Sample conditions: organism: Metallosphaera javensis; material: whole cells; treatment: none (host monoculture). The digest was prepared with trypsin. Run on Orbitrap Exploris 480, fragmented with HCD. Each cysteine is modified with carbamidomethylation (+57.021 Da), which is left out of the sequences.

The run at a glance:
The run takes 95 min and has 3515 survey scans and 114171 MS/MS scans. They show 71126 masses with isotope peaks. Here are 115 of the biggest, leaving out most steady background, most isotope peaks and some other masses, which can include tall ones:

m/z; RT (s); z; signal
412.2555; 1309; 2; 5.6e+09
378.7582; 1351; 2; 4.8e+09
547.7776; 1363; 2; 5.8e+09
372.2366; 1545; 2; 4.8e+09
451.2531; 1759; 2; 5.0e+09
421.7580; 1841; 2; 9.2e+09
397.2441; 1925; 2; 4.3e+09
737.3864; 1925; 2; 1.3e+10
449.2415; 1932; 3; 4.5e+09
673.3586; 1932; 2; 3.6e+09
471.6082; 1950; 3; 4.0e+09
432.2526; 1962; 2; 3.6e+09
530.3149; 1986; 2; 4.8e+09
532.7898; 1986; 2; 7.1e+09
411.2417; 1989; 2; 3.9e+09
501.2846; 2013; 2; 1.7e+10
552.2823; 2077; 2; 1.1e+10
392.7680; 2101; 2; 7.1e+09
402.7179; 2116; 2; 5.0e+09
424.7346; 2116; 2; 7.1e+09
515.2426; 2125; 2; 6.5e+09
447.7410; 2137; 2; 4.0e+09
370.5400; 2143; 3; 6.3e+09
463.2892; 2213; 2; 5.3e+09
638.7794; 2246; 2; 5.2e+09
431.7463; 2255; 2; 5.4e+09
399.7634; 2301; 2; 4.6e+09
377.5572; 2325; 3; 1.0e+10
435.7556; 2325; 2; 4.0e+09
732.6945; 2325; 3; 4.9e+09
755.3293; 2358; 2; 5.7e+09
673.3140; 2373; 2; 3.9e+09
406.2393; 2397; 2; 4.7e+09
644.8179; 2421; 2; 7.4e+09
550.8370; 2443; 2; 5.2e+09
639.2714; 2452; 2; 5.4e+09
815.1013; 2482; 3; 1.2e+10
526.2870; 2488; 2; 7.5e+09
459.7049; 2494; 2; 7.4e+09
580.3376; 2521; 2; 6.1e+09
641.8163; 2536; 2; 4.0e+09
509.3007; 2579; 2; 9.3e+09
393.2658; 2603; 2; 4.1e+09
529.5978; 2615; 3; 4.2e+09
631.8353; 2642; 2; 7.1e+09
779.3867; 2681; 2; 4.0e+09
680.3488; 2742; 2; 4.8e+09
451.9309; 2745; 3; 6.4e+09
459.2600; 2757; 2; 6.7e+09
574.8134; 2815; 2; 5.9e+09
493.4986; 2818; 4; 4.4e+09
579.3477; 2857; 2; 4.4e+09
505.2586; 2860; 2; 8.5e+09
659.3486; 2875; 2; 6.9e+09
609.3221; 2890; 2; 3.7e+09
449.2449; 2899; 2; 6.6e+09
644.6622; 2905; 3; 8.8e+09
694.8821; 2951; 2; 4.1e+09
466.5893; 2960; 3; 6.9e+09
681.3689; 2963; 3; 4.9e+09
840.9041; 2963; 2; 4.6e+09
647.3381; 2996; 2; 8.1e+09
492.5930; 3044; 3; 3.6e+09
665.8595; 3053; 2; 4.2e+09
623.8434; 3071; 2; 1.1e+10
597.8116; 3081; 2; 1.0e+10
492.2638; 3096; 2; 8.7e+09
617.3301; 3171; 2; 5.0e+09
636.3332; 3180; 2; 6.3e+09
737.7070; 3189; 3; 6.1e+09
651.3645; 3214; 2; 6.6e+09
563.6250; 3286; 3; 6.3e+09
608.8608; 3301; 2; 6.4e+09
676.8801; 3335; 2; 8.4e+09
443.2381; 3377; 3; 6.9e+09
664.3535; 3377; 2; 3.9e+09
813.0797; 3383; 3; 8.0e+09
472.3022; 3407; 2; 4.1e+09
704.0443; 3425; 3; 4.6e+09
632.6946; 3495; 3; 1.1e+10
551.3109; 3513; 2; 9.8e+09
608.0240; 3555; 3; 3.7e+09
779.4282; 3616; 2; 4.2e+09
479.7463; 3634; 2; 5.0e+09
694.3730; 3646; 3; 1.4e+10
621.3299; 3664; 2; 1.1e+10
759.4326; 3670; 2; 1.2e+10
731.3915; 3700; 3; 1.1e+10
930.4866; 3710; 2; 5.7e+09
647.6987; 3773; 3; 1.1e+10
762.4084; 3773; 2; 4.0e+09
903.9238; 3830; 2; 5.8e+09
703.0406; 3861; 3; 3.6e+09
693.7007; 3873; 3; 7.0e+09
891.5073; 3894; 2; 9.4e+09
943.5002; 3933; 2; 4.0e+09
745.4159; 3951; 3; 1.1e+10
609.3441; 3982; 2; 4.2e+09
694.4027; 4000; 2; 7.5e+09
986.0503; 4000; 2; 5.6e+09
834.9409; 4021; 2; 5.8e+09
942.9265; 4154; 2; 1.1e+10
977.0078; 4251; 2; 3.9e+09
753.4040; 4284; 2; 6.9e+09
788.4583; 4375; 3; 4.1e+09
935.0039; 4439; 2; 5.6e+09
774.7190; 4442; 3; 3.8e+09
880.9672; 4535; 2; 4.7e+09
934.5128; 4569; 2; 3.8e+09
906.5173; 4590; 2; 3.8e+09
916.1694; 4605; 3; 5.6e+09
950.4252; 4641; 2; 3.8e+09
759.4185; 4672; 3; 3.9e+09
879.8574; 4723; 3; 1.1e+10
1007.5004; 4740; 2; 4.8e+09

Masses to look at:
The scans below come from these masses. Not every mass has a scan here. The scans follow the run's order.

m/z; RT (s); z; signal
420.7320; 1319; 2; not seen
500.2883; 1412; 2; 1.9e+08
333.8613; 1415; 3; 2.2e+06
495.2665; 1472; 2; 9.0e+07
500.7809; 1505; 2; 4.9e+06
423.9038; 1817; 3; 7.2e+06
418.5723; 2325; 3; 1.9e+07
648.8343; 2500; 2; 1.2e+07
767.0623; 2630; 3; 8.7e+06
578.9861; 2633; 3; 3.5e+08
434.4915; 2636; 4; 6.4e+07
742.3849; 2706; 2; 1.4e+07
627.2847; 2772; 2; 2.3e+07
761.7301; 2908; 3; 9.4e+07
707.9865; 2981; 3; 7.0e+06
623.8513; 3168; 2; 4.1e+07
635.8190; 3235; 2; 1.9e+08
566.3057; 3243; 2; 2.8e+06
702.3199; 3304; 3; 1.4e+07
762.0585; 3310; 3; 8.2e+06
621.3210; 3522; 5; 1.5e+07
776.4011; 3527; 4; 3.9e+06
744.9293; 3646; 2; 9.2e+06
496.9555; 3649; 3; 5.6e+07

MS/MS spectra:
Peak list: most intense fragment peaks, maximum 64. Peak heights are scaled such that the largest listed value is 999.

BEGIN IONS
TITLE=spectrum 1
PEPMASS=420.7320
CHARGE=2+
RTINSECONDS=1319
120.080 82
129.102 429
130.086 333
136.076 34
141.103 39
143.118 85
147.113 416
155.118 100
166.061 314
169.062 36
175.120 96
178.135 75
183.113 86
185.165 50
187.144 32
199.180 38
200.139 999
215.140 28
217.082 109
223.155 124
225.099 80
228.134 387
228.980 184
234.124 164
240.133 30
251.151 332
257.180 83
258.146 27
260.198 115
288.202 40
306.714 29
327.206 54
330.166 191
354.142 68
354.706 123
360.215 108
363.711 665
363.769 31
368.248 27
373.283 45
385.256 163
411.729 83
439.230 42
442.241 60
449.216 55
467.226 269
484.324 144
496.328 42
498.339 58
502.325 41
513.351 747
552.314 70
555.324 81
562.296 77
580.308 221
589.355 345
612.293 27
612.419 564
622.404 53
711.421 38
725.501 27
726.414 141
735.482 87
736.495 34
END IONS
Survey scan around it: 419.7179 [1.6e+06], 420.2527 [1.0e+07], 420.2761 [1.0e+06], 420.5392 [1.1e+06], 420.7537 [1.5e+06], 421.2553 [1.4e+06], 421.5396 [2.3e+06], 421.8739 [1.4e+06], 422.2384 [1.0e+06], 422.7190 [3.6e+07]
Identified fragments:
| m/z | ion |
|---|---|
| 147.113 | y1 +K |
| 260.198 | y2 +I |
| 251.151 | b2 +HI |
| 467.226 | b4 +SE |
| 129.102 | y1-H2O |
| 130.086 | y1-NH3 |
| 449.216 | b4-H2O |
| 223.155 | a2 |
| 439.230 | a4 |
| 411.729 | precursor-H2O^2+ |
Proposed sequence: HISENIK
Confidence: good, 90%
Other contenders: -
Apparently also in the isolation window: IHSEILK (2+, m/z 420.25): y3 373.283, y4 502.325, b5 580.308, y5 589.355, y6 726.414

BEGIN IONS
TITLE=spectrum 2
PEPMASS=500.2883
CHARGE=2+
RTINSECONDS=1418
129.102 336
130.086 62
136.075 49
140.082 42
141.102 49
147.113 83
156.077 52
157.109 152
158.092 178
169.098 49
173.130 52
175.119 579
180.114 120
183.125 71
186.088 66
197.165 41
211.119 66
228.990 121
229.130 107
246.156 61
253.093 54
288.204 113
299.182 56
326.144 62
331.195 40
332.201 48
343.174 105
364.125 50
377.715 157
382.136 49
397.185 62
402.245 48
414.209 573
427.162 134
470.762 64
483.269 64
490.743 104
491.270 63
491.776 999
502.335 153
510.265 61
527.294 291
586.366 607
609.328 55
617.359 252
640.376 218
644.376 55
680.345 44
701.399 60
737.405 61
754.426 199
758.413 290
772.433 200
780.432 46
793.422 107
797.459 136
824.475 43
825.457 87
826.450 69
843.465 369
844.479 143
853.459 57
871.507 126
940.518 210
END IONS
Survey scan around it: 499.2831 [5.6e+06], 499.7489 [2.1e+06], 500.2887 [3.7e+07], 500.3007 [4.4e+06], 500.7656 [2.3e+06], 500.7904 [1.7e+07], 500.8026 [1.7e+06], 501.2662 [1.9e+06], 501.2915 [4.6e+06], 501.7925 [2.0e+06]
Identified fragments:
| m/z | ion |
|---|---|
| 175.119 | y1 +R |
| 246.156 | y2 +A |
| 586.366 | y5 +LLN |
| 701.399 | y6 +D |
| 772.433 | y7 +A |
| 843.465 | y8 +A |
| 299.182 | b3 +RAA |
| 414.209 | b4 +D |
| 527.294 | b5 +L |
| 640.376 | b6 +L |
| 754.426 | b7 +N |
| 377.715 | b7^2+ |
| 825.457 | b8 +A |
| 157.109 | y1-H2O |
| 158.092 | y1-NH3 |
| 229.130 | y2-NH3 |
| 343.174 | y3-NH3 |
| 826.450 | y8-NH3 |
| 211.119 | b2-NH3 |
| 397.185 | b4-NH3 |
| 510.265 | b5-NH3 |
| 737.405 | b7-NH3 |
| 797.459 | a8 |
| 491.776 | precursor-NH3^2+ |
| 186.088 | int NA |
Proposed sequence: RAADLLNAR
Confidence: firm, 99%
Other contenders: -

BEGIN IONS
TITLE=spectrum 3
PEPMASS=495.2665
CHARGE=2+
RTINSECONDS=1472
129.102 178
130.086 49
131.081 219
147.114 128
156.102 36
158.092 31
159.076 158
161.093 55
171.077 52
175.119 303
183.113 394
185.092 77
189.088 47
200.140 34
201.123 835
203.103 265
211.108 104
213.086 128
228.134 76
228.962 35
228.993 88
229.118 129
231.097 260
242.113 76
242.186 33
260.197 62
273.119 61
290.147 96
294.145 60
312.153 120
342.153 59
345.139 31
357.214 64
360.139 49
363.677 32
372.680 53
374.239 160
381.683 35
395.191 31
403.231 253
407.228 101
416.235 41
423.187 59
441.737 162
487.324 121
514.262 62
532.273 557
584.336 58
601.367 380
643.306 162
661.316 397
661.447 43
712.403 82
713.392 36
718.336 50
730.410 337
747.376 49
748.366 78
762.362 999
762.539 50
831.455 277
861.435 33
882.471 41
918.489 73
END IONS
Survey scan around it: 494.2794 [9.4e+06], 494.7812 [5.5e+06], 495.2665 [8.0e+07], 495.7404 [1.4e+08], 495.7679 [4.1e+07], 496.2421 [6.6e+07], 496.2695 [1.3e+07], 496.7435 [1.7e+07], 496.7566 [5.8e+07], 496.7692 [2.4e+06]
Identified fragments:
| m/z | ion |
|---|---|
| 147.114 | y1 +K |
| 260.197 | y2 +L |
| 374.239 | y3 +N |
| 487.324 | y4 +L |
| 601.367 | y5 +N |
| 730.410 | y6 +E |
| 831.455 | y7 +T |
| 416.235 | y7^2+ |
| 918.489 | y8 +S |
| 159.076 | b2 +AS |
| 129.102 | y1-H2O |
| 130.086 | y1-NH3 |
| 242.186 | y2-H2O |
| 357.214 | y3-NH3 |
| 584.336 | y5-NH3 |
| 712.403 | y6-H2O |
| 407.228 | y7-H2O^2+ |
| 242.113 | b3-H2O |
| 131.081 | a2 |
| 345.139 | int TEN |
Proposed sequence: ASTENLNLK
Confidence: firm, 99%
Other contenders: -

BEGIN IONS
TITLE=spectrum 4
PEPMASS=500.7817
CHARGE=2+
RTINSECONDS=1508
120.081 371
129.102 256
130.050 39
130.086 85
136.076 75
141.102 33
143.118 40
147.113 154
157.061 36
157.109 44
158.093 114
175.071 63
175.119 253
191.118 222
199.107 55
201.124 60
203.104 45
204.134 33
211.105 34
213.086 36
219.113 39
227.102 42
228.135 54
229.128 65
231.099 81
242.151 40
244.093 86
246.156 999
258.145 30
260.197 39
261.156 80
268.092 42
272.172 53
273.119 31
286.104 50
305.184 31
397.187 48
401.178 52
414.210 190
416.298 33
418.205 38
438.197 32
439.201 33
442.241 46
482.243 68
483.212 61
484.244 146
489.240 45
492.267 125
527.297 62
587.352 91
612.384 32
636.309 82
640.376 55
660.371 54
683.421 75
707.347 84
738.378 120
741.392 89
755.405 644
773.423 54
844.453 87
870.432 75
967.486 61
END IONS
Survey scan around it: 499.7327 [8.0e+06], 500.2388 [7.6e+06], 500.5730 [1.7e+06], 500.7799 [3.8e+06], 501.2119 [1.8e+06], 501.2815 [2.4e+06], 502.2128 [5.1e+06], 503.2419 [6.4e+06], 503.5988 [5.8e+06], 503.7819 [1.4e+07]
Relative to scan 2, this peptide measures about 0.99 Da heavier. Recurring here: that scan's b4, b5, b6, y1 and y2. Shifted by that mass: scan 2's b7 to 755.405, y5 to 587.352, y7 to 773.423, y8 to 844.453.
Identified fragments:
| m/z | ion |
|---|---|
| 175.119 | y1 +R |
| 246.156 | y2 +A |
| 587.352 | y5 +LLN[Deamidated] |
| 773.423 | y7 +AD |
| 844.453 | y8 +A |
| 414.210 | b4 |
| 527.297 | b5 +L |
| 640.376 | b6 +L |
| 755.405 | b7 +N[Deamidated] |
| 157.109 | y1-H2O |
| 158.093 | y1-NH3 |
| 229.128 | y2-NH3 |
| 397.187 | b4-NH3 |
| 738.378 | b7-NH3 |
| 612.384 | a6 |
| 492.267 | precursor-NH3^2+ |
Proposed sequence: RAADLLN[Deamidated]AR
Confidence: firm, 99%
Other contenders: -

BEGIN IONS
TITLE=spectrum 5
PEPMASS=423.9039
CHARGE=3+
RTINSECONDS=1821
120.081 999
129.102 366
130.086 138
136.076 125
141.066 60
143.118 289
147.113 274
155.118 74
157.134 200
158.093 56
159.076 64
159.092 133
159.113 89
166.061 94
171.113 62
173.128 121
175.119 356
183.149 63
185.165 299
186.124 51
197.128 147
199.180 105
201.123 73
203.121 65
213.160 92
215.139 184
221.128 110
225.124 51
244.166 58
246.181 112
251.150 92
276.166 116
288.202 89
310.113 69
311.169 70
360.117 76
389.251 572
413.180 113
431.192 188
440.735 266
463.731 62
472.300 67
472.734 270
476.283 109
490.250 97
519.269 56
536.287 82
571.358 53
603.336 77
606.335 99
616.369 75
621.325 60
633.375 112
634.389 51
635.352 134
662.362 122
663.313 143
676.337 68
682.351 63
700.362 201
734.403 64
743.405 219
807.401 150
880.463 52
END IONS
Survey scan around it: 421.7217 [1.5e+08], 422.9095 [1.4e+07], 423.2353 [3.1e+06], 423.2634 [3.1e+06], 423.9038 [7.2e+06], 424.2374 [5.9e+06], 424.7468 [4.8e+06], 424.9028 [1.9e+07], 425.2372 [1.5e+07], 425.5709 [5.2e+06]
Identified fragments: no ion series assigned
Proposed sequence: none found

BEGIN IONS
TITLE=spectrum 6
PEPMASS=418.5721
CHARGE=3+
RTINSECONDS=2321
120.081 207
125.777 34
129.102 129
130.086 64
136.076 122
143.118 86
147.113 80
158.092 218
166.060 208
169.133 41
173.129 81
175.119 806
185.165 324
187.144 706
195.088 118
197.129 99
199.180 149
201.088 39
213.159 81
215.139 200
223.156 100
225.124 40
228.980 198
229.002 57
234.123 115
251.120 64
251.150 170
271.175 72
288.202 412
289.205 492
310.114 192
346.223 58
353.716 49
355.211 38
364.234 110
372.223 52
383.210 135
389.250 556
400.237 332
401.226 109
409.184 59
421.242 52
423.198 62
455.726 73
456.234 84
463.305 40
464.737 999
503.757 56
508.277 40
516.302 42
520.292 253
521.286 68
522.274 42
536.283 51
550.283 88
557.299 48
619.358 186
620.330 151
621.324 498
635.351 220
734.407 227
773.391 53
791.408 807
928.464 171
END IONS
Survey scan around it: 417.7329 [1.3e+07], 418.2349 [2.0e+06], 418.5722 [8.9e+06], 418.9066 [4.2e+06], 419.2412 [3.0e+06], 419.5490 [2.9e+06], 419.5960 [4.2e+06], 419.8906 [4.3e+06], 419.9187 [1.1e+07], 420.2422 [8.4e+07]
Identified fragments: no ion series assigned
Proposed sequence: unknown

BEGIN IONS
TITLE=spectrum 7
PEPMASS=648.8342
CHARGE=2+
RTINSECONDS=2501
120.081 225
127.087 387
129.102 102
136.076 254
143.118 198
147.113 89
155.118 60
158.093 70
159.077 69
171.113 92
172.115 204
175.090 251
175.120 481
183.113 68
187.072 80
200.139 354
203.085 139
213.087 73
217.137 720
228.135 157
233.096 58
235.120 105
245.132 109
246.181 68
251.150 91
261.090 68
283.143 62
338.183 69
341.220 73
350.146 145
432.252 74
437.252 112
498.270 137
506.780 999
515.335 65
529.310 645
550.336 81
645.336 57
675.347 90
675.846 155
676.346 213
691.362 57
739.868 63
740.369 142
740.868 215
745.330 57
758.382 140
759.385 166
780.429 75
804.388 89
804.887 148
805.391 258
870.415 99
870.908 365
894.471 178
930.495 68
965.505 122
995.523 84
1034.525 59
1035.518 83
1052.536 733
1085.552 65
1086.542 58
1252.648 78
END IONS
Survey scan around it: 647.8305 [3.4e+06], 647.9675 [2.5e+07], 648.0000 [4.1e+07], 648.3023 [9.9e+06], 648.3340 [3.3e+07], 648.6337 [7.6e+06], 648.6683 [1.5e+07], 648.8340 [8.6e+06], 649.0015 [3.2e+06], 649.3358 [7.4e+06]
Identified fragments:
| m/z | ion |
|---|---|
| 175.120 | y1 +R |
| 338.183 | y2 +Y |
| 437.252 | y3 +V |
| 550.336 | y4 +L |
| 780.429 | y6 +TE |
| 894.471 | y7 +N |
| 965.505 | y8 +A |
| 1052.536 | y9 +S |
| 245.132 | b2 +MI |
| 158.093 | y1-NH3 |
| 1034.525 | y9-H2O |
| 1035.518 | y9-NH3 |
| 217.137 | a2 |
| 136.076 | imm(Y) |
Proposed sequence: MISANTELVYR
Confidence: firm, 99%
Other contenders: -

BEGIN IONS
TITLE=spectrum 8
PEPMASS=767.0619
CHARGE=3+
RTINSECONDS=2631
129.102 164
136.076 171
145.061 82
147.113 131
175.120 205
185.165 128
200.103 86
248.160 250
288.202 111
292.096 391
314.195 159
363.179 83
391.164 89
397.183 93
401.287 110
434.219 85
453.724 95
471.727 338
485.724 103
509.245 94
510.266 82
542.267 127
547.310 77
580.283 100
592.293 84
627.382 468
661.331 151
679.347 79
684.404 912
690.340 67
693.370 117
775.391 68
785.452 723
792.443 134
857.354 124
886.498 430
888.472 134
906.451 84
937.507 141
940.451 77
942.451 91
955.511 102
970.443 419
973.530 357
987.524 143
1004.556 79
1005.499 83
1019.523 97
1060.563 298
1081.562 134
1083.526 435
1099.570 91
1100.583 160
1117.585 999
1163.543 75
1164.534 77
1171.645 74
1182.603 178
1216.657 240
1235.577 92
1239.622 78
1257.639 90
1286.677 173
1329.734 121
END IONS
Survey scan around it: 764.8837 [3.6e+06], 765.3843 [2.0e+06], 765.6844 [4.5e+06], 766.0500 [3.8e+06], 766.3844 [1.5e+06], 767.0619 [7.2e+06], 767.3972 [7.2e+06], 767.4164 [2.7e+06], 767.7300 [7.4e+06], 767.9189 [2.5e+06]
Identified fragments:
| m/z | ion |
|---|---|
| 175.120 | y1 +R |
| 288.202 | y2 +L |
| 401.287 | y3 +I |
| 627.382 | y5 +PE |
| 314.195 | y5^2+ |
| 684.404 | y6 +G |
| 785.452 | y7 +T |
| 886.498 | y8 +T |
| 973.530 | y9 +S |
| 1060.563 | y10 +S |
| 1117.585 | y11 +G |
| 1216.657 | y12 +V |
| 1329.734 | y13 +L |
| 145.061 | b2 +SG |
| 292.096 | b3 +M[Oxidation] |
| 391.164 | b4 +V |
| 857.354 | b9 |
| 970.443 | b10 +I |
| 485.724 | b10^2+ |
| 1083.526 | b11 +L |
| 542.267 | b11^2+ |
| 1182.603 | b12 +V |
| 1239.622 | b13 +G |
| 955.511 | y9-H2O |
| 1099.570 | y11-H2O |
| 1019.523 | b11-CH4SO |
| 942.451 | a10 |
Proposed sequence: SGM[Oxidation]VANSHGILVGSSTTGPEILR
Confidence: firm, 99%
Other contenders: -

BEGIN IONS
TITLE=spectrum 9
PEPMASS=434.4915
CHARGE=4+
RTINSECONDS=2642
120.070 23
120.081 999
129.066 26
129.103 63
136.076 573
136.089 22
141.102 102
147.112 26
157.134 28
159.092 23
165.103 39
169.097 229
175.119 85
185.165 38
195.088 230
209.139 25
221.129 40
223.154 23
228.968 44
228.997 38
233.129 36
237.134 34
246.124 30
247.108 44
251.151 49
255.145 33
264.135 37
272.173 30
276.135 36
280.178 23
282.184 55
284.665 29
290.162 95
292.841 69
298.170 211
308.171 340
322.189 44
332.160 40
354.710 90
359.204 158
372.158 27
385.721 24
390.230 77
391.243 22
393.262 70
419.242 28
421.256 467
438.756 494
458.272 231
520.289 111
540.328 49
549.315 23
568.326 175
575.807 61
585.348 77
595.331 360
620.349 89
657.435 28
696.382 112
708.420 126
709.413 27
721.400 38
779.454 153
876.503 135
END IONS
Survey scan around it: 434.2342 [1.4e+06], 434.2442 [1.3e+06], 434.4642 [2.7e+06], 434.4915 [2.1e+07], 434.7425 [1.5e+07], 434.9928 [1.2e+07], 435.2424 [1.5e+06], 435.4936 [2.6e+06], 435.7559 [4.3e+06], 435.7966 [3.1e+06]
Identified fragments:
| m/z | ion |
|---|---|
| 175.119 | y1 +R |
| 272.173 | y2 +P |
| 359.204 | y3 +S |
| 458.272 | y4 +V |
| 595.331 | y5 +H |
| 298.170 | y5^2+ |
| 708.420 | y6 +I |
| 354.710 | y6^2+ |
| 779.454 | y7 +A |
| 390.230 | y7^2+ |
| 876.503 | y8 +P |
| 438.756 | y8^2+ |
| 292.841 | y8^3+ |
| 520.289 | y9^2+ +Y |
| 195.088 | b2 +HG |
| 308.171 | b3 +I |
| 421.256 | b4 +I |
| 568.326 | b5 +F |
| 284.665 | b5^2+ |
| 696.382 | b6 +Q |
| 255.145 | y2-NH3 |
| 221.129 | y4-NH3^2+ |
| 575.807 | y10-NH3^2+ |
| 290.162 | b3-H2O |
| 280.178 | a3 |
| 393.262 | a4 |
| 540.328 | a5 |
| 141.102 | int PA-CO |
| 169.097 | int PA |
| 209.139 | int HV-CO |
| 223.154 | int IH-CO |
| 237.134 | int HV |
| 251.151 | int IH |
| 276.135 | int FQ |
| 282.184 | int PAI |
| 322.189 | int AIH |
| 332.160 | int YPA |
| 419.242 | int PAIH |
| 120.081 | imm(F) |
| 136.076 | imm(Y) |
Proposed sequence: HGIIFQYPAIHVSPR
Confidence: firm, 99%
Other contenders: -

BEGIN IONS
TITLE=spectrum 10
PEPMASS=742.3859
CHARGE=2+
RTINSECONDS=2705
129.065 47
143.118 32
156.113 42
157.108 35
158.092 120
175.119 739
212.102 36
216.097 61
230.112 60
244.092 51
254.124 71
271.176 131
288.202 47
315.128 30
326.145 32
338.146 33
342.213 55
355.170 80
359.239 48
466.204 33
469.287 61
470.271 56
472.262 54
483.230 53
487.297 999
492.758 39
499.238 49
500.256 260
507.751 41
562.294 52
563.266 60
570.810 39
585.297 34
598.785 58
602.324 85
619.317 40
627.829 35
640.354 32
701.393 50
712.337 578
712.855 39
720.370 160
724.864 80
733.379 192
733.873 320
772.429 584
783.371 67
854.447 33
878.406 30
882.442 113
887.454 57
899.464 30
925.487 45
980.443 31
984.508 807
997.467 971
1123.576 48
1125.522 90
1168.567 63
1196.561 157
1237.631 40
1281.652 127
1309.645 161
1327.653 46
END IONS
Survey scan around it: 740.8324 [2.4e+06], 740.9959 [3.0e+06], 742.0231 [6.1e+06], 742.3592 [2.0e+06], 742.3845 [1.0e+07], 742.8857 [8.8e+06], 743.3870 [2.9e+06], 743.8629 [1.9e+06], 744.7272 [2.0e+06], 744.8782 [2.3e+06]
Identified fragments:
| m/z | ion |
|---|---|
| 175.119 | y1 +R |
| 288.202 | y2 +L |
| 359.239 | y3 +A |
| 487.297 | y4 +Q |
| 602.324 | y5 +D |
| 701.393 | y6 +V |
| 772.429 | y7 +A |
| 887.454 | y8 +D |
| 984.508 | y9 +P |
| 492.758 | y9^2+ |
| 570.810 | y10^2+ +R |
| 627.829 | y11^2+ +N |
| 129.065 | b2 +GA |
| 230.112 | b3 +T |
| 500.256 | b5 +NR |
| 712.337 | b7 +PD |
| 783.371 | b8 +A |
| 882.442 | b9 +V |
| 997.467 | b10 +D |
| 499.238 | b10^2+ |
| 1125.522 | b11 +Q |
| 563.266 | b11^2+ |
| 1196.561 | b12 +A |
| 598.785 | b12^2+ |
| 1309.645 | b13 +L |
| 157.108 | y1-H2O |
| 158.092 | y1-NH3 |
| 271.176 | y2-NH3 |
| 342.213 | y3-NH3 |
| 469.287 | y4-H2O |
| 470.271 | y4-NH3 |
| 585.297 | y5-NH3 |
| 1123.576 | y10-NH3 |
| 562.294 | y10-NH3^2+ |
| 1237.631 | y11-NH3 |
| 619.317 | y11-NH3^2+ |
| 212.102 | b3-H2O |
| 326.145 | b4-H2O |
| 483.230 | b5-NH3 |
| 980.443 | b10-NH3 |
| 472.262 | a5 |
| 854.447 | a9 |
| 1168.567 | a12 |
| 1281.652 | a13 |
| 733.379 | precursor-H2O^2+ |
| 733.873 | precursor-NH3^2+ |
| 216.097 | int TN |
| 244.092 | int DQ |
| 315.128 | int DQA |
Proposed sequence: GATNRPDAVDQALR
Confidence: firm, 99%
Other contenders: -

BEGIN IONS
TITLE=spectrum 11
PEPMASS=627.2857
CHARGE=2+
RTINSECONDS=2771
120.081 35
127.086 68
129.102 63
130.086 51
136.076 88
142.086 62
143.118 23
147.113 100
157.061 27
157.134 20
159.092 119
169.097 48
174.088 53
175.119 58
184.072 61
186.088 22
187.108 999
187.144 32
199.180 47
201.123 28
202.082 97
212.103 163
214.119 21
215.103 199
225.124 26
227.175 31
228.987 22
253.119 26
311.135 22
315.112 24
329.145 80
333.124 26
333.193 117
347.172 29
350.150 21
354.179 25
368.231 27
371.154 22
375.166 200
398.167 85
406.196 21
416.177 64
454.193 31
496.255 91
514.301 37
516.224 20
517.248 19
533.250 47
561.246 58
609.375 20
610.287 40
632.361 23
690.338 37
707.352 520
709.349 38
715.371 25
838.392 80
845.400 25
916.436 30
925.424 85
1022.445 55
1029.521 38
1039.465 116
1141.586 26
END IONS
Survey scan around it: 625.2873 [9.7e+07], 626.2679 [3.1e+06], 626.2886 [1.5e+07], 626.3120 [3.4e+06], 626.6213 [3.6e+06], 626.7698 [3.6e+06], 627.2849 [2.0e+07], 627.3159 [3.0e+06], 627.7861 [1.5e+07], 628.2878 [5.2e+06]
Identified fragments:
| m/z | ion |
|---|---|
| 147.113 | y1 +K |
| 333.193 | y2 +W |
| 496.255 | y3 +Y |
| 707.352 | y5 +PN |
| 354.179 | y5^2+ |
| 838.392 | y6 +M |
| 925.424 | y7 +S |
| 1039.465 | y8 +N |
| 215.103 | b2 +DV |
| 329.145 | b3 +N |
| 416.177 | b4 +S |
| 129.102 | y1-H2O |
| 130.086 | y1-NH3 |
| 1022.445 | y8-NH3 |
| 311.135 | b3-H2O |
| 398.167 | b4-H2O |
| 187.108 | a2 |
| 174.088 | int NS-CO |
| 184.072 | int NS-H2O |
| 202.082 | int NS |
| 212.103 | int PN |
| 214.119 | int VN |
| 315.112 | int NSM-H2O |
| 333.124 | int NSM |
| 350.150 | int YW |
| 375.166 | int PNY |
| 561.246 | int PNYW |
| 136.076 | imm(Y) |
| 159.092 | imm(W) |
Proposed sequence: DVNSMPNYWK
Confidence: firm, 99%
Other contenders: -

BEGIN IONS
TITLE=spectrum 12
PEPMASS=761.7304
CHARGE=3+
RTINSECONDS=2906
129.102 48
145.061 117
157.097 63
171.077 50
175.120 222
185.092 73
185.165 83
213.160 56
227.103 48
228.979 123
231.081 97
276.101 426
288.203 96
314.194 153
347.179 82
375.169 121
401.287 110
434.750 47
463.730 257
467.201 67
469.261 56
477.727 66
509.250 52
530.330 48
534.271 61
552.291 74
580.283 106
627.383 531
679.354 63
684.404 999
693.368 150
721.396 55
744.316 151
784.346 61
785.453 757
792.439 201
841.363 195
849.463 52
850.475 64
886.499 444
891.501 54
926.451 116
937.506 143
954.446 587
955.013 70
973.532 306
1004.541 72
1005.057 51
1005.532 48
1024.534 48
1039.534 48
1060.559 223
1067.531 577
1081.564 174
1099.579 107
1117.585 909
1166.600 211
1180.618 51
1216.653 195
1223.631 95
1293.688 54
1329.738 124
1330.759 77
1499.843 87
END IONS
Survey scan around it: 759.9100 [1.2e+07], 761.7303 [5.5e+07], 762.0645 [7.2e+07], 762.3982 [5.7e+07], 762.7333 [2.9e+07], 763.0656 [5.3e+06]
Against scan 8, the neutral mass is about 15.99 Da lighter. Recurring here: scan 8's y6, y7, y8, y9, y10, y11, y12 and y13. Shifted by that mass, divided by the ion's charge: that scan's b3 to 276.101, b4 to 375.169, b9 to 841.363, b10 to 954.446, b10^2+ to 477.727.
Identified fragments:
| m/z | ion |
|---|---|
| 175.120 | y1 +R |
| 288.203 | y2 +L |
| 401.287 | y3 +I |
| 530.330 | y4 +E |
| 627.383 | y5 +P |
| 314.194 | y5^2+ |
| 684.404 | y6 +G |
| 785.453 | y7 +T |
| 886.499 | y8 +T |
| 973.532 | y9 +S |
| 1060.559 | y10 +S |
| 1117.585 | y11 +G |
| 1216.653 | y12 +V |
| 1329.738 | y13 +L |
| 1499.843 | y15 +GI |
| 955.013 | y19^2+ |
| 1004.541 | y20^2+ +V |
| 145.061 | b2 +SG |
| 276.101 | b3 +M |
| 375.169 | b4 +V |
| 784.346 | b8 |
| 841.363 | b9 +G |
| 954.446 | b10 +I |
| 477.727 | b10^2+ |
| 1067.531 | b11 +L |
| 534.271 | b11^2+ |
| 1166.600 | b12 +V |
| 1223.631 | b13 +G |
| 434.750 | y8-H2O^2+ |
| 1099.579 | y11-H2O |
| 926.451 | a10 |
| 1039.534 | a11 |
| 129.102 | int VG-CO |
| 157.097 | int VG |
| 185.165 | int LV-CO |
| 213.160 | int LV |
| 227.103 | int PE |
Proposed sequence: SGMVANSHGILVGSSTTGPEILR
Confidence: firm, 99%
Other contenders: -

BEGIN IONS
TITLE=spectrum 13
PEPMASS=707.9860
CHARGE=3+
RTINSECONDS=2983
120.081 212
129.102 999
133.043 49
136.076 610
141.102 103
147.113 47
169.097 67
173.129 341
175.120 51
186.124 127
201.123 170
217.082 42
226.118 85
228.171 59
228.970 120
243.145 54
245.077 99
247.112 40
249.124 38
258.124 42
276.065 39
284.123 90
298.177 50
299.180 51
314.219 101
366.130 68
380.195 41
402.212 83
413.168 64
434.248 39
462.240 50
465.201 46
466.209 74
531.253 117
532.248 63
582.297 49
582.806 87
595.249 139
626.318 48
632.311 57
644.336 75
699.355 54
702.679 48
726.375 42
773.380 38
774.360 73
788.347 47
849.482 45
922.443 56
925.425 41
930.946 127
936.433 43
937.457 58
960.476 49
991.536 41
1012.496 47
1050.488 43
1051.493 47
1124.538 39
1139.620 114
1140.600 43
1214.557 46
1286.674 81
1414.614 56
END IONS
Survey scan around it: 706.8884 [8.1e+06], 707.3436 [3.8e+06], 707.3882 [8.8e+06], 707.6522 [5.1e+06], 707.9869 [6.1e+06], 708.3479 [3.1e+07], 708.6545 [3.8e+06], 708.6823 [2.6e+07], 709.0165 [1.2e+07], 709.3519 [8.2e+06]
Identified fragments:
| m/z | ion |
|---|---|
| 175.120 | y1 +R |
| 466.209 | y4 +GSM[Oxidation] |
| 595.249 | y5 +E |
| 201.123 | b2 +SI |
| 849.482 | b8 |
| 1124.538 | b10 +CD |
| 402.212 | y4-CH4SO |
| 531.253 | y5-CH4SO |
| 644.336 | y6-CH4SO |
| 773.380 | y7-CH4SO |
| 173.129 | a2 |
| 133.043 | imm(C(cam)) |
Proposed sequence: SILEHLGVCDCEIEGSM[Oxidation]R selected as M+1
Confidence: fair, 80%
Other contenders: something unlisted (speculative, 20%)

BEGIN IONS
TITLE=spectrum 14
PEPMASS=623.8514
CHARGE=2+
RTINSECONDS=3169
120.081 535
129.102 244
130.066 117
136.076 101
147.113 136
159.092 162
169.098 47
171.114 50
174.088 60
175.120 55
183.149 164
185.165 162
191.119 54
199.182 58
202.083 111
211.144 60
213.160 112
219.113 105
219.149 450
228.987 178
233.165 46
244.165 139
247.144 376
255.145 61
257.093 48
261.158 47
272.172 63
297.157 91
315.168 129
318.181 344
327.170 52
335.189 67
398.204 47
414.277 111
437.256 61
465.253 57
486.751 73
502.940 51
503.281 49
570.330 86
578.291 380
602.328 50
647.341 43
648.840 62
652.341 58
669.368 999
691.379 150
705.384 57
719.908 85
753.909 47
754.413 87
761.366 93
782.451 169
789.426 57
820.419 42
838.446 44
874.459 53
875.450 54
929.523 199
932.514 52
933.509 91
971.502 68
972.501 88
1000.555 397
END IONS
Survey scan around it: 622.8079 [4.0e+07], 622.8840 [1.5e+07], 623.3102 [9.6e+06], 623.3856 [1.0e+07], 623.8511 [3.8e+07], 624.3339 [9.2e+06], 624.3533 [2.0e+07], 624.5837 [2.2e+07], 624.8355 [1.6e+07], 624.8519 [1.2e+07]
Identified fragments:
| m/z | ion |
|---|---|
| 175.120 | y1 +R |
| 272.172 | y2 +P |
| 669.368 | y6 |
| 335.189 | y6^2+ |
| 782.451 | y7 +I |
| 929.523 | y8 +F |
| 1000.555 | y9 +A |
| 247.144 | b2 +FV |
| 318.181 | b3 +A |
| 465.253 | b4 +F |
| 255.145 | y2-NH3 |
| 652.341 | y6-NH3 |
| 219.149 | a2 |
| 437.256 | a4 |
| 169.098 | int AP |
| 171.114 | int VA |
| 183.149 | int IP-CO |
| 191.119 | int AF-CO |
| 211.144 | int IP |
| 219.113 | int AF |
| 297.157 | int QAP |
| 398.204 | int PTQA |
| 120.081 | imm(F) |
Proposed sequence: FVAFIPTQAPR
Confidence: firm, 99%
Other contenders: -
Apparently also in the isolation window: NSLLQLPYGGGK (2+, m/z 623.84): y1 147.113, b2 202.083, y3 261.158, b3 315.168, y6 578.291, y7 691.379

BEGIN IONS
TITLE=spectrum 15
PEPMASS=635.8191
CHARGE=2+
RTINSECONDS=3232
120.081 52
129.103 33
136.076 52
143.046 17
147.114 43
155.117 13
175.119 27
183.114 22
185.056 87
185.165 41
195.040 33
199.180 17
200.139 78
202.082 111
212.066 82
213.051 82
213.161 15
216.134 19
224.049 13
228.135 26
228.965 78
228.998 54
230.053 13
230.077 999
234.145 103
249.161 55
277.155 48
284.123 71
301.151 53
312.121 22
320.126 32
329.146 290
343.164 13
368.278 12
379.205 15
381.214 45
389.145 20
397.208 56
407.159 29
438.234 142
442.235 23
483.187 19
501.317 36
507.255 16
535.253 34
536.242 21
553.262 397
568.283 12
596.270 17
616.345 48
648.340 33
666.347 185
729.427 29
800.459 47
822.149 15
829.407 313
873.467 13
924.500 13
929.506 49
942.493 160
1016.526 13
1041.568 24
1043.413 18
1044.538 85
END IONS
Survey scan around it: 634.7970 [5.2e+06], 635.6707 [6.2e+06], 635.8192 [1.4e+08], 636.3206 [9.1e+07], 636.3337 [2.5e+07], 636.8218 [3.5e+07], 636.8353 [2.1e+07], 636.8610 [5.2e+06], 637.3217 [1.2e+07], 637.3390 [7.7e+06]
Identified fragments:
| m/z | ion |
|---|---|
| 147.114 | y1 +K |
| 234.145 | y2 +S |
| 381.214 | y3 +F |
| 438.234 | y4 +G |
| 553.262 | y5 +N[Deamidated] |
| 666.347 | y6 +I |
| 829.407 | y7 +Y |
| 942.493 | y8 +I |
| 1041.568 | y9 +V |
| 230.077 | b2 +DN |
| 329.146 | b3 +V |
| 442.235 | b4 +I |
| 129.103 | y1-H2O |
| 216.134 | y2-H2O |
| 535.253 | y5-H2O |
| 536.242 | y5-NH3 |
| 648.340 | y6-H2O |
| 212.066 | b2-H2O |
| 213.051 | b2-NH3 |
| 312.121 | b3-NH3 |
| 202.082 | a2 |
| 301.151 | a3 |
| 185.165 | int VI-CO |
| 213.161 | int VI |
| 249.161 | int IY-CO |
| 277.155 | int IY |
| 320.126 | int N[Deamidated]GF |
| 407.159 | int N[Deamidated]GFS |
| 120.081 | imm(F) |
| 136.076 | imm(Y) |
Proposed sequence: DNVIYIN[Deamidated]GFSK
Confidence: firm, 99%
Other contenders: -

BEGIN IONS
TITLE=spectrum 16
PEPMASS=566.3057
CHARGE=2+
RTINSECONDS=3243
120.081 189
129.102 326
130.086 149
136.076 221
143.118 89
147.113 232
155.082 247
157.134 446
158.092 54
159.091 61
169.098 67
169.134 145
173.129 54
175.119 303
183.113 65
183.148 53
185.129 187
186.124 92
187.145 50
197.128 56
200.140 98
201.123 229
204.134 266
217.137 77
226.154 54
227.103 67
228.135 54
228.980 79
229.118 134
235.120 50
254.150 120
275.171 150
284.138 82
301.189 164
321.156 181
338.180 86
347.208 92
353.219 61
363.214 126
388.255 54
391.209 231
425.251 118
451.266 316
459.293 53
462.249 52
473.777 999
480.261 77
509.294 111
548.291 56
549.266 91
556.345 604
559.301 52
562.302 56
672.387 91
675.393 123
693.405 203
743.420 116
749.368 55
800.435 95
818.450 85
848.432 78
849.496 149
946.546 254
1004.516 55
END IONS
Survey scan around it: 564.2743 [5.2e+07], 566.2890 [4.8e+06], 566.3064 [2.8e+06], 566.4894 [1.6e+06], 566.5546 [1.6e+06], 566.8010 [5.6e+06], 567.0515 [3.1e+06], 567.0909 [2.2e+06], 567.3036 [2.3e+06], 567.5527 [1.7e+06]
Identified fragments:
| m/z | ion |
|---|---|
| 147.113 | y1 +K |
| 275.171 | y2 +Q |
| 562.302 | y5 +GMV |
| 675.393 | y6 +I |
| 229.118 | b2 +EV |
| 129.102 | y1-H2O |
| 130.086 | y1-NH3 |
| 201.123 | a2 |
Proposed sequence: EVIDIGMVQK
Confidence: fair, 80%
Other contenders: something unlisted (speculative, 20%)

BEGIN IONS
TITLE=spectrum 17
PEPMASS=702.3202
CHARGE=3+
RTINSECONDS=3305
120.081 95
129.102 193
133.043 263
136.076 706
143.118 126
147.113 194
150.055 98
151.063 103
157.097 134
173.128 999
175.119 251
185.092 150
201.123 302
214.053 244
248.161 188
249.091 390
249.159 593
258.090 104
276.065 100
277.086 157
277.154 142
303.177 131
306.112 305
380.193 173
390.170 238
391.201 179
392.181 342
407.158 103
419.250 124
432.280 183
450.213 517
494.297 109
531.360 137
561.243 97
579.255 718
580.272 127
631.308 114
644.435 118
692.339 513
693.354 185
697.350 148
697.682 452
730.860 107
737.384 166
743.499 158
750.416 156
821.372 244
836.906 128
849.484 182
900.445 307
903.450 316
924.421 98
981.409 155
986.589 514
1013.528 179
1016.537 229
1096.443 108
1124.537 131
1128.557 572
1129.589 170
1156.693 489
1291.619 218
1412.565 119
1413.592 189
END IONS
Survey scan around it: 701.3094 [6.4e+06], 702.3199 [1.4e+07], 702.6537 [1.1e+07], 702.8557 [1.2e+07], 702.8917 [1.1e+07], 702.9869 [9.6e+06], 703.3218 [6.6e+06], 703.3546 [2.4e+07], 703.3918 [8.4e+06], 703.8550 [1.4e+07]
Identified fragments:
| m/z | ion |
|---|---|
| 175.119 | y1 +R |
| 450.213 | y4 +GSM |
| 579.255 | y5 +E |
| 692.339 | y6 +I |
| 821.372 | y7 +E |
| 981.409 | y8 +C |
| 1096.443 | y9 +D |
| 1412.565 | y12 +GVC |
| 201.123 | b2 +SI |
| 750.416 | b7 |
| 849.484 | b8 +V |
| 1124.537 | b10 +CD |
| 1413.592 | b12 +CE |
| 561.243 | y5-H2O |
| 173.128 | a2 |
| 380.193 | int LEH |
| 133.043 | imm(C(cam)) |
Proposed sequence: SILEHLGVCDCEIEGSMR
Confidence: firm, 99%
Other contenders: -
Apparently also in the isolation window: IYDLYNEYIAK (2+, m/z 702.86): y1 147.113, b2 277.154, b3 392.181, y4 494.297, y6 737.384, y7 900.445, y8 1013.528, y9 1128.557, y10 1291.619

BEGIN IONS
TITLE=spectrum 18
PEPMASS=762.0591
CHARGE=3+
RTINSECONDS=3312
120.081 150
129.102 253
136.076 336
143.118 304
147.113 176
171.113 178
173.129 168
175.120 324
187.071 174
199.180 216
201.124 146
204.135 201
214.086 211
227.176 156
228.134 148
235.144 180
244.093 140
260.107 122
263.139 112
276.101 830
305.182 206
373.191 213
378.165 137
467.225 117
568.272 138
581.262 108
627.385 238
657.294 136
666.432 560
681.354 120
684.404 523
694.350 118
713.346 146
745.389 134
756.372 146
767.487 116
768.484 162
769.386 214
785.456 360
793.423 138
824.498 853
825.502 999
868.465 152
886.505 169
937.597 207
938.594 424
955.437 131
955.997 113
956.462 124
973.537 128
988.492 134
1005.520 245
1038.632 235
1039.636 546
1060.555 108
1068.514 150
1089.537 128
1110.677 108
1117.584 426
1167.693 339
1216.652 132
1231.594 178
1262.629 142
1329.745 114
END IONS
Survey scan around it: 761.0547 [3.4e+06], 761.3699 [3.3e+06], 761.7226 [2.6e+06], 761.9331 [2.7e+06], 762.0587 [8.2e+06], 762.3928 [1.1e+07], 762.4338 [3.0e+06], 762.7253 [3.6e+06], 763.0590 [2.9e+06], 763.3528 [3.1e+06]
Compared with scan 12, the neutral mass is about 0.99 Da heavier. The peaks in common include that scan's y6, y7, y8, y9, y10, y11, y12 and y13. Shifted by that mass: scan 12's b10 to 955.437, b11 to 1068.514.
Identified fragments:
| m/z | ion |
|---|---|
| 175.120 | y1 +R |
| 627.385 | y5 |
| 684.404 | y6 +G |
| 785.456 | y7 +T |
| 886.505 | y8 +T |
| 973.537 | y9 +S |
| 1060.555 | y10 +S |
| 1117.584 | y11 +G |
| 1216.652 | y12 +V |
| 1329.745 | y13 +L |
| 276.101 | b3 +SGM |
| 955.437 | b10 |
| 1068.514 | b11 +L |
| 756.372 | precursor-NH3^3+ |
Proposed sequence: SGMVAN[Deamidated]SHGILVGSSTTGPEILR
Confidence: good, 90%
Other contenders: -

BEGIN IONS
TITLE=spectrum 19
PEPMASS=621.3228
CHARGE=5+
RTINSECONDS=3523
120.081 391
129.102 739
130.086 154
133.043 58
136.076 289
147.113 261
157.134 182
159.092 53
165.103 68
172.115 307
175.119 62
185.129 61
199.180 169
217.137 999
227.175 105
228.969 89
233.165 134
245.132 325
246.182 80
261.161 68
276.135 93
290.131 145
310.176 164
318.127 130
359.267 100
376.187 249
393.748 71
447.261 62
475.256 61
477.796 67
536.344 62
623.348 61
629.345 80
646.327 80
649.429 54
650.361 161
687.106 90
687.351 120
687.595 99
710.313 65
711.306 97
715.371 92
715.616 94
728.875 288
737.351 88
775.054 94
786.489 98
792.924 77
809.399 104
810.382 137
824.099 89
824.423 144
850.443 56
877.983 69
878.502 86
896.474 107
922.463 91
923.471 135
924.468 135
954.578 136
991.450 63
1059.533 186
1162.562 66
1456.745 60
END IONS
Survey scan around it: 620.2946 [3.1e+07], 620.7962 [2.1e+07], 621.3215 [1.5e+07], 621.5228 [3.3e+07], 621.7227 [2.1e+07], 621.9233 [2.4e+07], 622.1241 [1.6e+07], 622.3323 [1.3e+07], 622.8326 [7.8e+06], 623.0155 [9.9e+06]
Identified fragments:
| m/z | ion |
|---|---|
| 147.113 | y1 +K |
| 310.176 | y2 +Y |
| 536.344 | y4 +LI |
| 649.429 | y5 +I |
| 786.489 | y6 +H |
| 393.748 | y6^2+ |
| 954.578 | y8 +PA |
| 477.796 | y8^2+ |
| 1456.745 | y12 |
| 728.875 | y12^2+ |
| 792.924 | y13^2+ +K |
| 877.983 | y15^2+ +GI |
| 623.348 | y16^3+ +L |
| 245.132 | b2 +ML |
| 129.102 | y1-H2O |
| 130.086 | y1-NH3 |
| 217.137 | a2 |
| 199.180 | int LI-CO |
| 227.175 | int LI |
| 233.165 | int IF-CO |
| 261.161 | int IF |
| 276.135 | int FQ |
| 120.081 | imm(F) |
| 133.043 | imm(C(cam)) |
| 136.076 | imm(Y) |
Proposed sequence: MLIFQKDDDELGIKPMNCPAHILIYK
Confidence: good, 90%
Other contenders: -

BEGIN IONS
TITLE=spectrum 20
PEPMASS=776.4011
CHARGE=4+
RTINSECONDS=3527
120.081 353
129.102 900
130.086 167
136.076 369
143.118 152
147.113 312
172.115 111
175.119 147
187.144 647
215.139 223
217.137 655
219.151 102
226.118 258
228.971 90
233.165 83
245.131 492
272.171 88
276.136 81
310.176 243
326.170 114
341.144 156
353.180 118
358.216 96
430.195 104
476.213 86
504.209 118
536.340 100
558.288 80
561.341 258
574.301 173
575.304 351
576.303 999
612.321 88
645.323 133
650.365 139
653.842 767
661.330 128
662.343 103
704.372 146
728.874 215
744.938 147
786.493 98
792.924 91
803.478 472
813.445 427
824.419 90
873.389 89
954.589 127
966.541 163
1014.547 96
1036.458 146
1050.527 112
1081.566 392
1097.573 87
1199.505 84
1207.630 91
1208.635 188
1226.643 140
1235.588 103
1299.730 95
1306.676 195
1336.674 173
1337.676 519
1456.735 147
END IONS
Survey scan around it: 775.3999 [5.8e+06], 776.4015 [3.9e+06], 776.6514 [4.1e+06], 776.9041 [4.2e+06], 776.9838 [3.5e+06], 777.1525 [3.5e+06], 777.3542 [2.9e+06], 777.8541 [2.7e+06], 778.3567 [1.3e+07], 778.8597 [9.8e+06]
The same neutral mass as scan 19, at another charge and at about the same time. The peaks in common include scan 19's b2, y1, y2, y4, y6, y12, y12^2+ and y13^2+.
Identified fragments:
| m/z | ion |
|---|---|
| 147.113 | y1 +K |
| 310.176 | y2 +Y |
| 536.340 | y4 +LI |
| 786.493 | y6 +HI |
| 1456.735 | y12 |
| 728.874 | y12^2+ |
| 792.924 | y13^2+ +K |
| 245.131 | b2 +ML |
| 358.216 | b3 +I |
| 129.102 | y1-H2O |
| 130.086 | y1-NH3 |
| 1097.573 | y9-NH3 |
| 217.137 | a2 |
| 120.081 | imm(F) |
| 136.076 | imm(Y) |
Proposed sequence: MLIFQKDDDELGIKPMNCPAHILIYK
Confidence: good, 90%
Other contenders: -

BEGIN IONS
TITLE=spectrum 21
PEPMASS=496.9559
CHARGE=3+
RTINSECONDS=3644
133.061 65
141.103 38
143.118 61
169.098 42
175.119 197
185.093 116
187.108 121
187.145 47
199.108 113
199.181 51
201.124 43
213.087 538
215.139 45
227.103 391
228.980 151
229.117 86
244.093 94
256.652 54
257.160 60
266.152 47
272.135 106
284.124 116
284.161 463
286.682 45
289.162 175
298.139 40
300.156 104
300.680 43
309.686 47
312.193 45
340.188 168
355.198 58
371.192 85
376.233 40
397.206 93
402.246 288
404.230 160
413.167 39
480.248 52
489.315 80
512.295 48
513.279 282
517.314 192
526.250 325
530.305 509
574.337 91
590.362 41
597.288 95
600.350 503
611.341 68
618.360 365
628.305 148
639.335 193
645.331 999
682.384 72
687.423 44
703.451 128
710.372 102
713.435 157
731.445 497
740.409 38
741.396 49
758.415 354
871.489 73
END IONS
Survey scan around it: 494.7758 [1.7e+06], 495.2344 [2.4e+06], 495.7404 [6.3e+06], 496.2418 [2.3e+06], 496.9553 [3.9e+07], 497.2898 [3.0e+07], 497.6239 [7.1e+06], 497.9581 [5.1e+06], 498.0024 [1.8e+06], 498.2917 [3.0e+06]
Identified fragments:
| m/z | ion |
|---|---|
| 175.119 | y1 +R |
| 289.162 | y2 +N |
| 402.246 | y3 +L |
| 530.305 | y4 +Q |
| 645.331 | y5 +D |
| 758.415 | y6 +L |
| 257.160 | b2 +K[Methyl]N |
| 404.230 | b3 +F |
| 517.314 | b4 +L |
| 618.360 | b5 +T |
| 309.686 | b5^2+ |
| 731.445 | b6 +L |
| 272.135 | y2-NH3 |
| 512.295 | y4-H2O |
| 513.279 | y4-NH3 |
| 628.305 | y5-NH3 |
| 740.409 | y6-H2O |
| 741.396 | y6-NH3 |
| 600.350 | b5-H2O |
| 300.680 | b5-H2O^2+ |
| 713.435 | b6-H2O |
| 376.233 | a3 |
| 703.451 | a6 |
| 187.145 | int LT-CO |
| 201.124 | int LD-CO |
| 215.139 | int LT |
| 229.117 | int LD |
| 244.093 | int DQ |
Proposed sequence: K[Methyl]NFLTLLDQLNR
Confidence: good, 90%
Other contenders: -

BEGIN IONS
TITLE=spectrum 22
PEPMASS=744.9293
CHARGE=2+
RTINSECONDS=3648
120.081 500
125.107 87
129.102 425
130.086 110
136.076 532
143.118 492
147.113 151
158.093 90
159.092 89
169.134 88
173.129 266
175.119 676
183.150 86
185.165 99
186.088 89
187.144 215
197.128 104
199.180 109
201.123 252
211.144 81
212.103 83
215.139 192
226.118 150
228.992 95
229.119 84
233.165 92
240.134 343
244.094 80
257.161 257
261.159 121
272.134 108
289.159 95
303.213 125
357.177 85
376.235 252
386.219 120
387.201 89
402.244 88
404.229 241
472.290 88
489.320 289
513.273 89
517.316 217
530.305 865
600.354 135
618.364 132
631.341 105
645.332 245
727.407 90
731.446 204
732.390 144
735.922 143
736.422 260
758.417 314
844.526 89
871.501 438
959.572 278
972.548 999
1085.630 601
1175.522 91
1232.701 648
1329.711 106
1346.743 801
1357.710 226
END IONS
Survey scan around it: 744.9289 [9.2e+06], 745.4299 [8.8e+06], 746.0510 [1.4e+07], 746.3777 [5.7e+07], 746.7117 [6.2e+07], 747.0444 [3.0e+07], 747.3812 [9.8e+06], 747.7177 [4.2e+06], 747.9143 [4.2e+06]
The same neutral mass as scan 21, at another charge and at about the same time. Recurring here: that scan's b5, b6, y1, y2, y3, y4, y5 and y6.
Identified fragments:
| m/z | ion |
|---|---|
| 175.119 | y1 +R |
| 289.159 | y2 +N |
| 402.244 | y3 +L |
| 530.305 | y4 +Q |
| 645.332 | y5 +D |
| 758.417 | y6 +L |
| 871.501 | y7 +L |
| 972.548 | y8 +T |
| 1085.630 | y9 +L |
| 1232.701 | y10 +F |
| 1346.743 | y11 +N |
| 257.161 | b2 +K[Methyl]N |
| 404.229 | b3 +F |
| 517.316 | b4 +L |
| 618.364 | b5 +T |
| 731.446 | b6 +L |
| 844.526 | b7 +L |
| 158.093 | y1-NH3 |
| 272.134 | y2-NH3 |
| 513.273 | y4-NH3 |
| 1329.711 | y11-NH3 |
| 240.134 | b2-NH3 |
| 386.219 | b3-H2O |
| 387.201 | b3-NH3 |
| 600.354 | b5-H2O |
| 376.235 | a3 |
| 489.320 | a4 |
| 735.922 | precursor-H2O^2+ |
| 736.422 | precursor-NH3^2+ |
| 187.144 | int LT-CO |
| 197.128 | int LT-H2O |
| 201.123 | int LD-CO |
| 215.139 | int LT |
| 229.119 | int LD |
| 233.165 | int FL-CO |
| 244.094 | int DQ |
| 261.159 | int FL |
| 357.177 | int LDQ |
| 120.081 | imm(F) |
Proposed sequence: K[Methyl]NFLTLLDQLNR
Confidence: good, 90%
Other contenders: -

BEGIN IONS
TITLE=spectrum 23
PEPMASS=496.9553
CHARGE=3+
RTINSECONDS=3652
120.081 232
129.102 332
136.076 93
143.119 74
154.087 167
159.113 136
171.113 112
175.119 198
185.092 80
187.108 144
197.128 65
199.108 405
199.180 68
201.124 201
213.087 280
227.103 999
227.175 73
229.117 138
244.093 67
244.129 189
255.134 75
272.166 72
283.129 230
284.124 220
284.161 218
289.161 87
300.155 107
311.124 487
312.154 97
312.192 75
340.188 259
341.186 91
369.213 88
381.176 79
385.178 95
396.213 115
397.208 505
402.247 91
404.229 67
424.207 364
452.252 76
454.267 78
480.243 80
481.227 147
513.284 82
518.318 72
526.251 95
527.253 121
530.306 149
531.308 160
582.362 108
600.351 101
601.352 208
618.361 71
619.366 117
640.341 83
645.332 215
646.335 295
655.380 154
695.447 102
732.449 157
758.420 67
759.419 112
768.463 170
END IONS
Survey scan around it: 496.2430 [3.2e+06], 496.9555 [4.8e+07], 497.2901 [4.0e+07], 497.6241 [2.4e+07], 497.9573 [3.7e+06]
Identified fragments:
| m/z | ion |
|---|---|
| 175.119 | y1 +R |
| 289.161 | y2 +N |
| 402.247 | y3 +L |
| 530.306 | y4 +Q |
| 645.332 | y5 +D |
| 758.420 | y6 +L |
| 404.229 | b3 +K[Methyl]NF |
| 618.361 | b5 +LT |
| 513.284 | y4-NH3 |
| 120.081 | b2-H2O^2+ |
| 600.351 | b5-H2O |
Proposed sequence: K[Methyl]NFLTLLDQLNR
Confidence: speculative, 35%
Other contenders: something unlisted (fair, 65%)

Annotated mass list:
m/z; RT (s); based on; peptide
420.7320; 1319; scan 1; HISENIK
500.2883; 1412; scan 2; RAADLLNAR
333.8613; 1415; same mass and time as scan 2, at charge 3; RAADLLNAR
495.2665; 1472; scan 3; ASTENLNLK
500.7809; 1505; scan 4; RAADLLN[Deamidated]AR
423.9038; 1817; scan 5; unassigned
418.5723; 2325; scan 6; unassigned
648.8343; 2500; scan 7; MISANTELVYR
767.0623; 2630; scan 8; SGM[Oxidation]VANSHGILVGSSTTGPEILR
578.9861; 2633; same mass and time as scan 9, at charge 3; HGIIFQYPAIHVSPR
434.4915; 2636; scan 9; HGIIFQYPAIHVSPR
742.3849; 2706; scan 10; GATNRPDAVDQALR
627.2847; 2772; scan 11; DVNSMPNYWK
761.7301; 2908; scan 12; SGMVANSHGILVGSSTTGPEILR
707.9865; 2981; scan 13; SILEHLGVCDCEIEGSM[Oxidation]R selected as M+1 (uncertain)
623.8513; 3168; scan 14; FVAFIPTQAPR
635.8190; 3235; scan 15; DNVIYIN[Deamidated]GFSK
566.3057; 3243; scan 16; EVIDIGMVQK (uncertain)
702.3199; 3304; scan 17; SILEHLGVCDCEIEGSMR
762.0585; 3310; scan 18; SGMVAN[Deamidated]SHGILVGSSTTGPEILR
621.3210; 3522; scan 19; MLIFQKDDDELGIKPMNCPAHILIYK
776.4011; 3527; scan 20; MLIFQKDDDELGIKPMNCPAHILIYK
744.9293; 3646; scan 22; K[Methyl]NFLTLLDQLNR
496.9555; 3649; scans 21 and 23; K[Methyl]NFLTLLDQLNR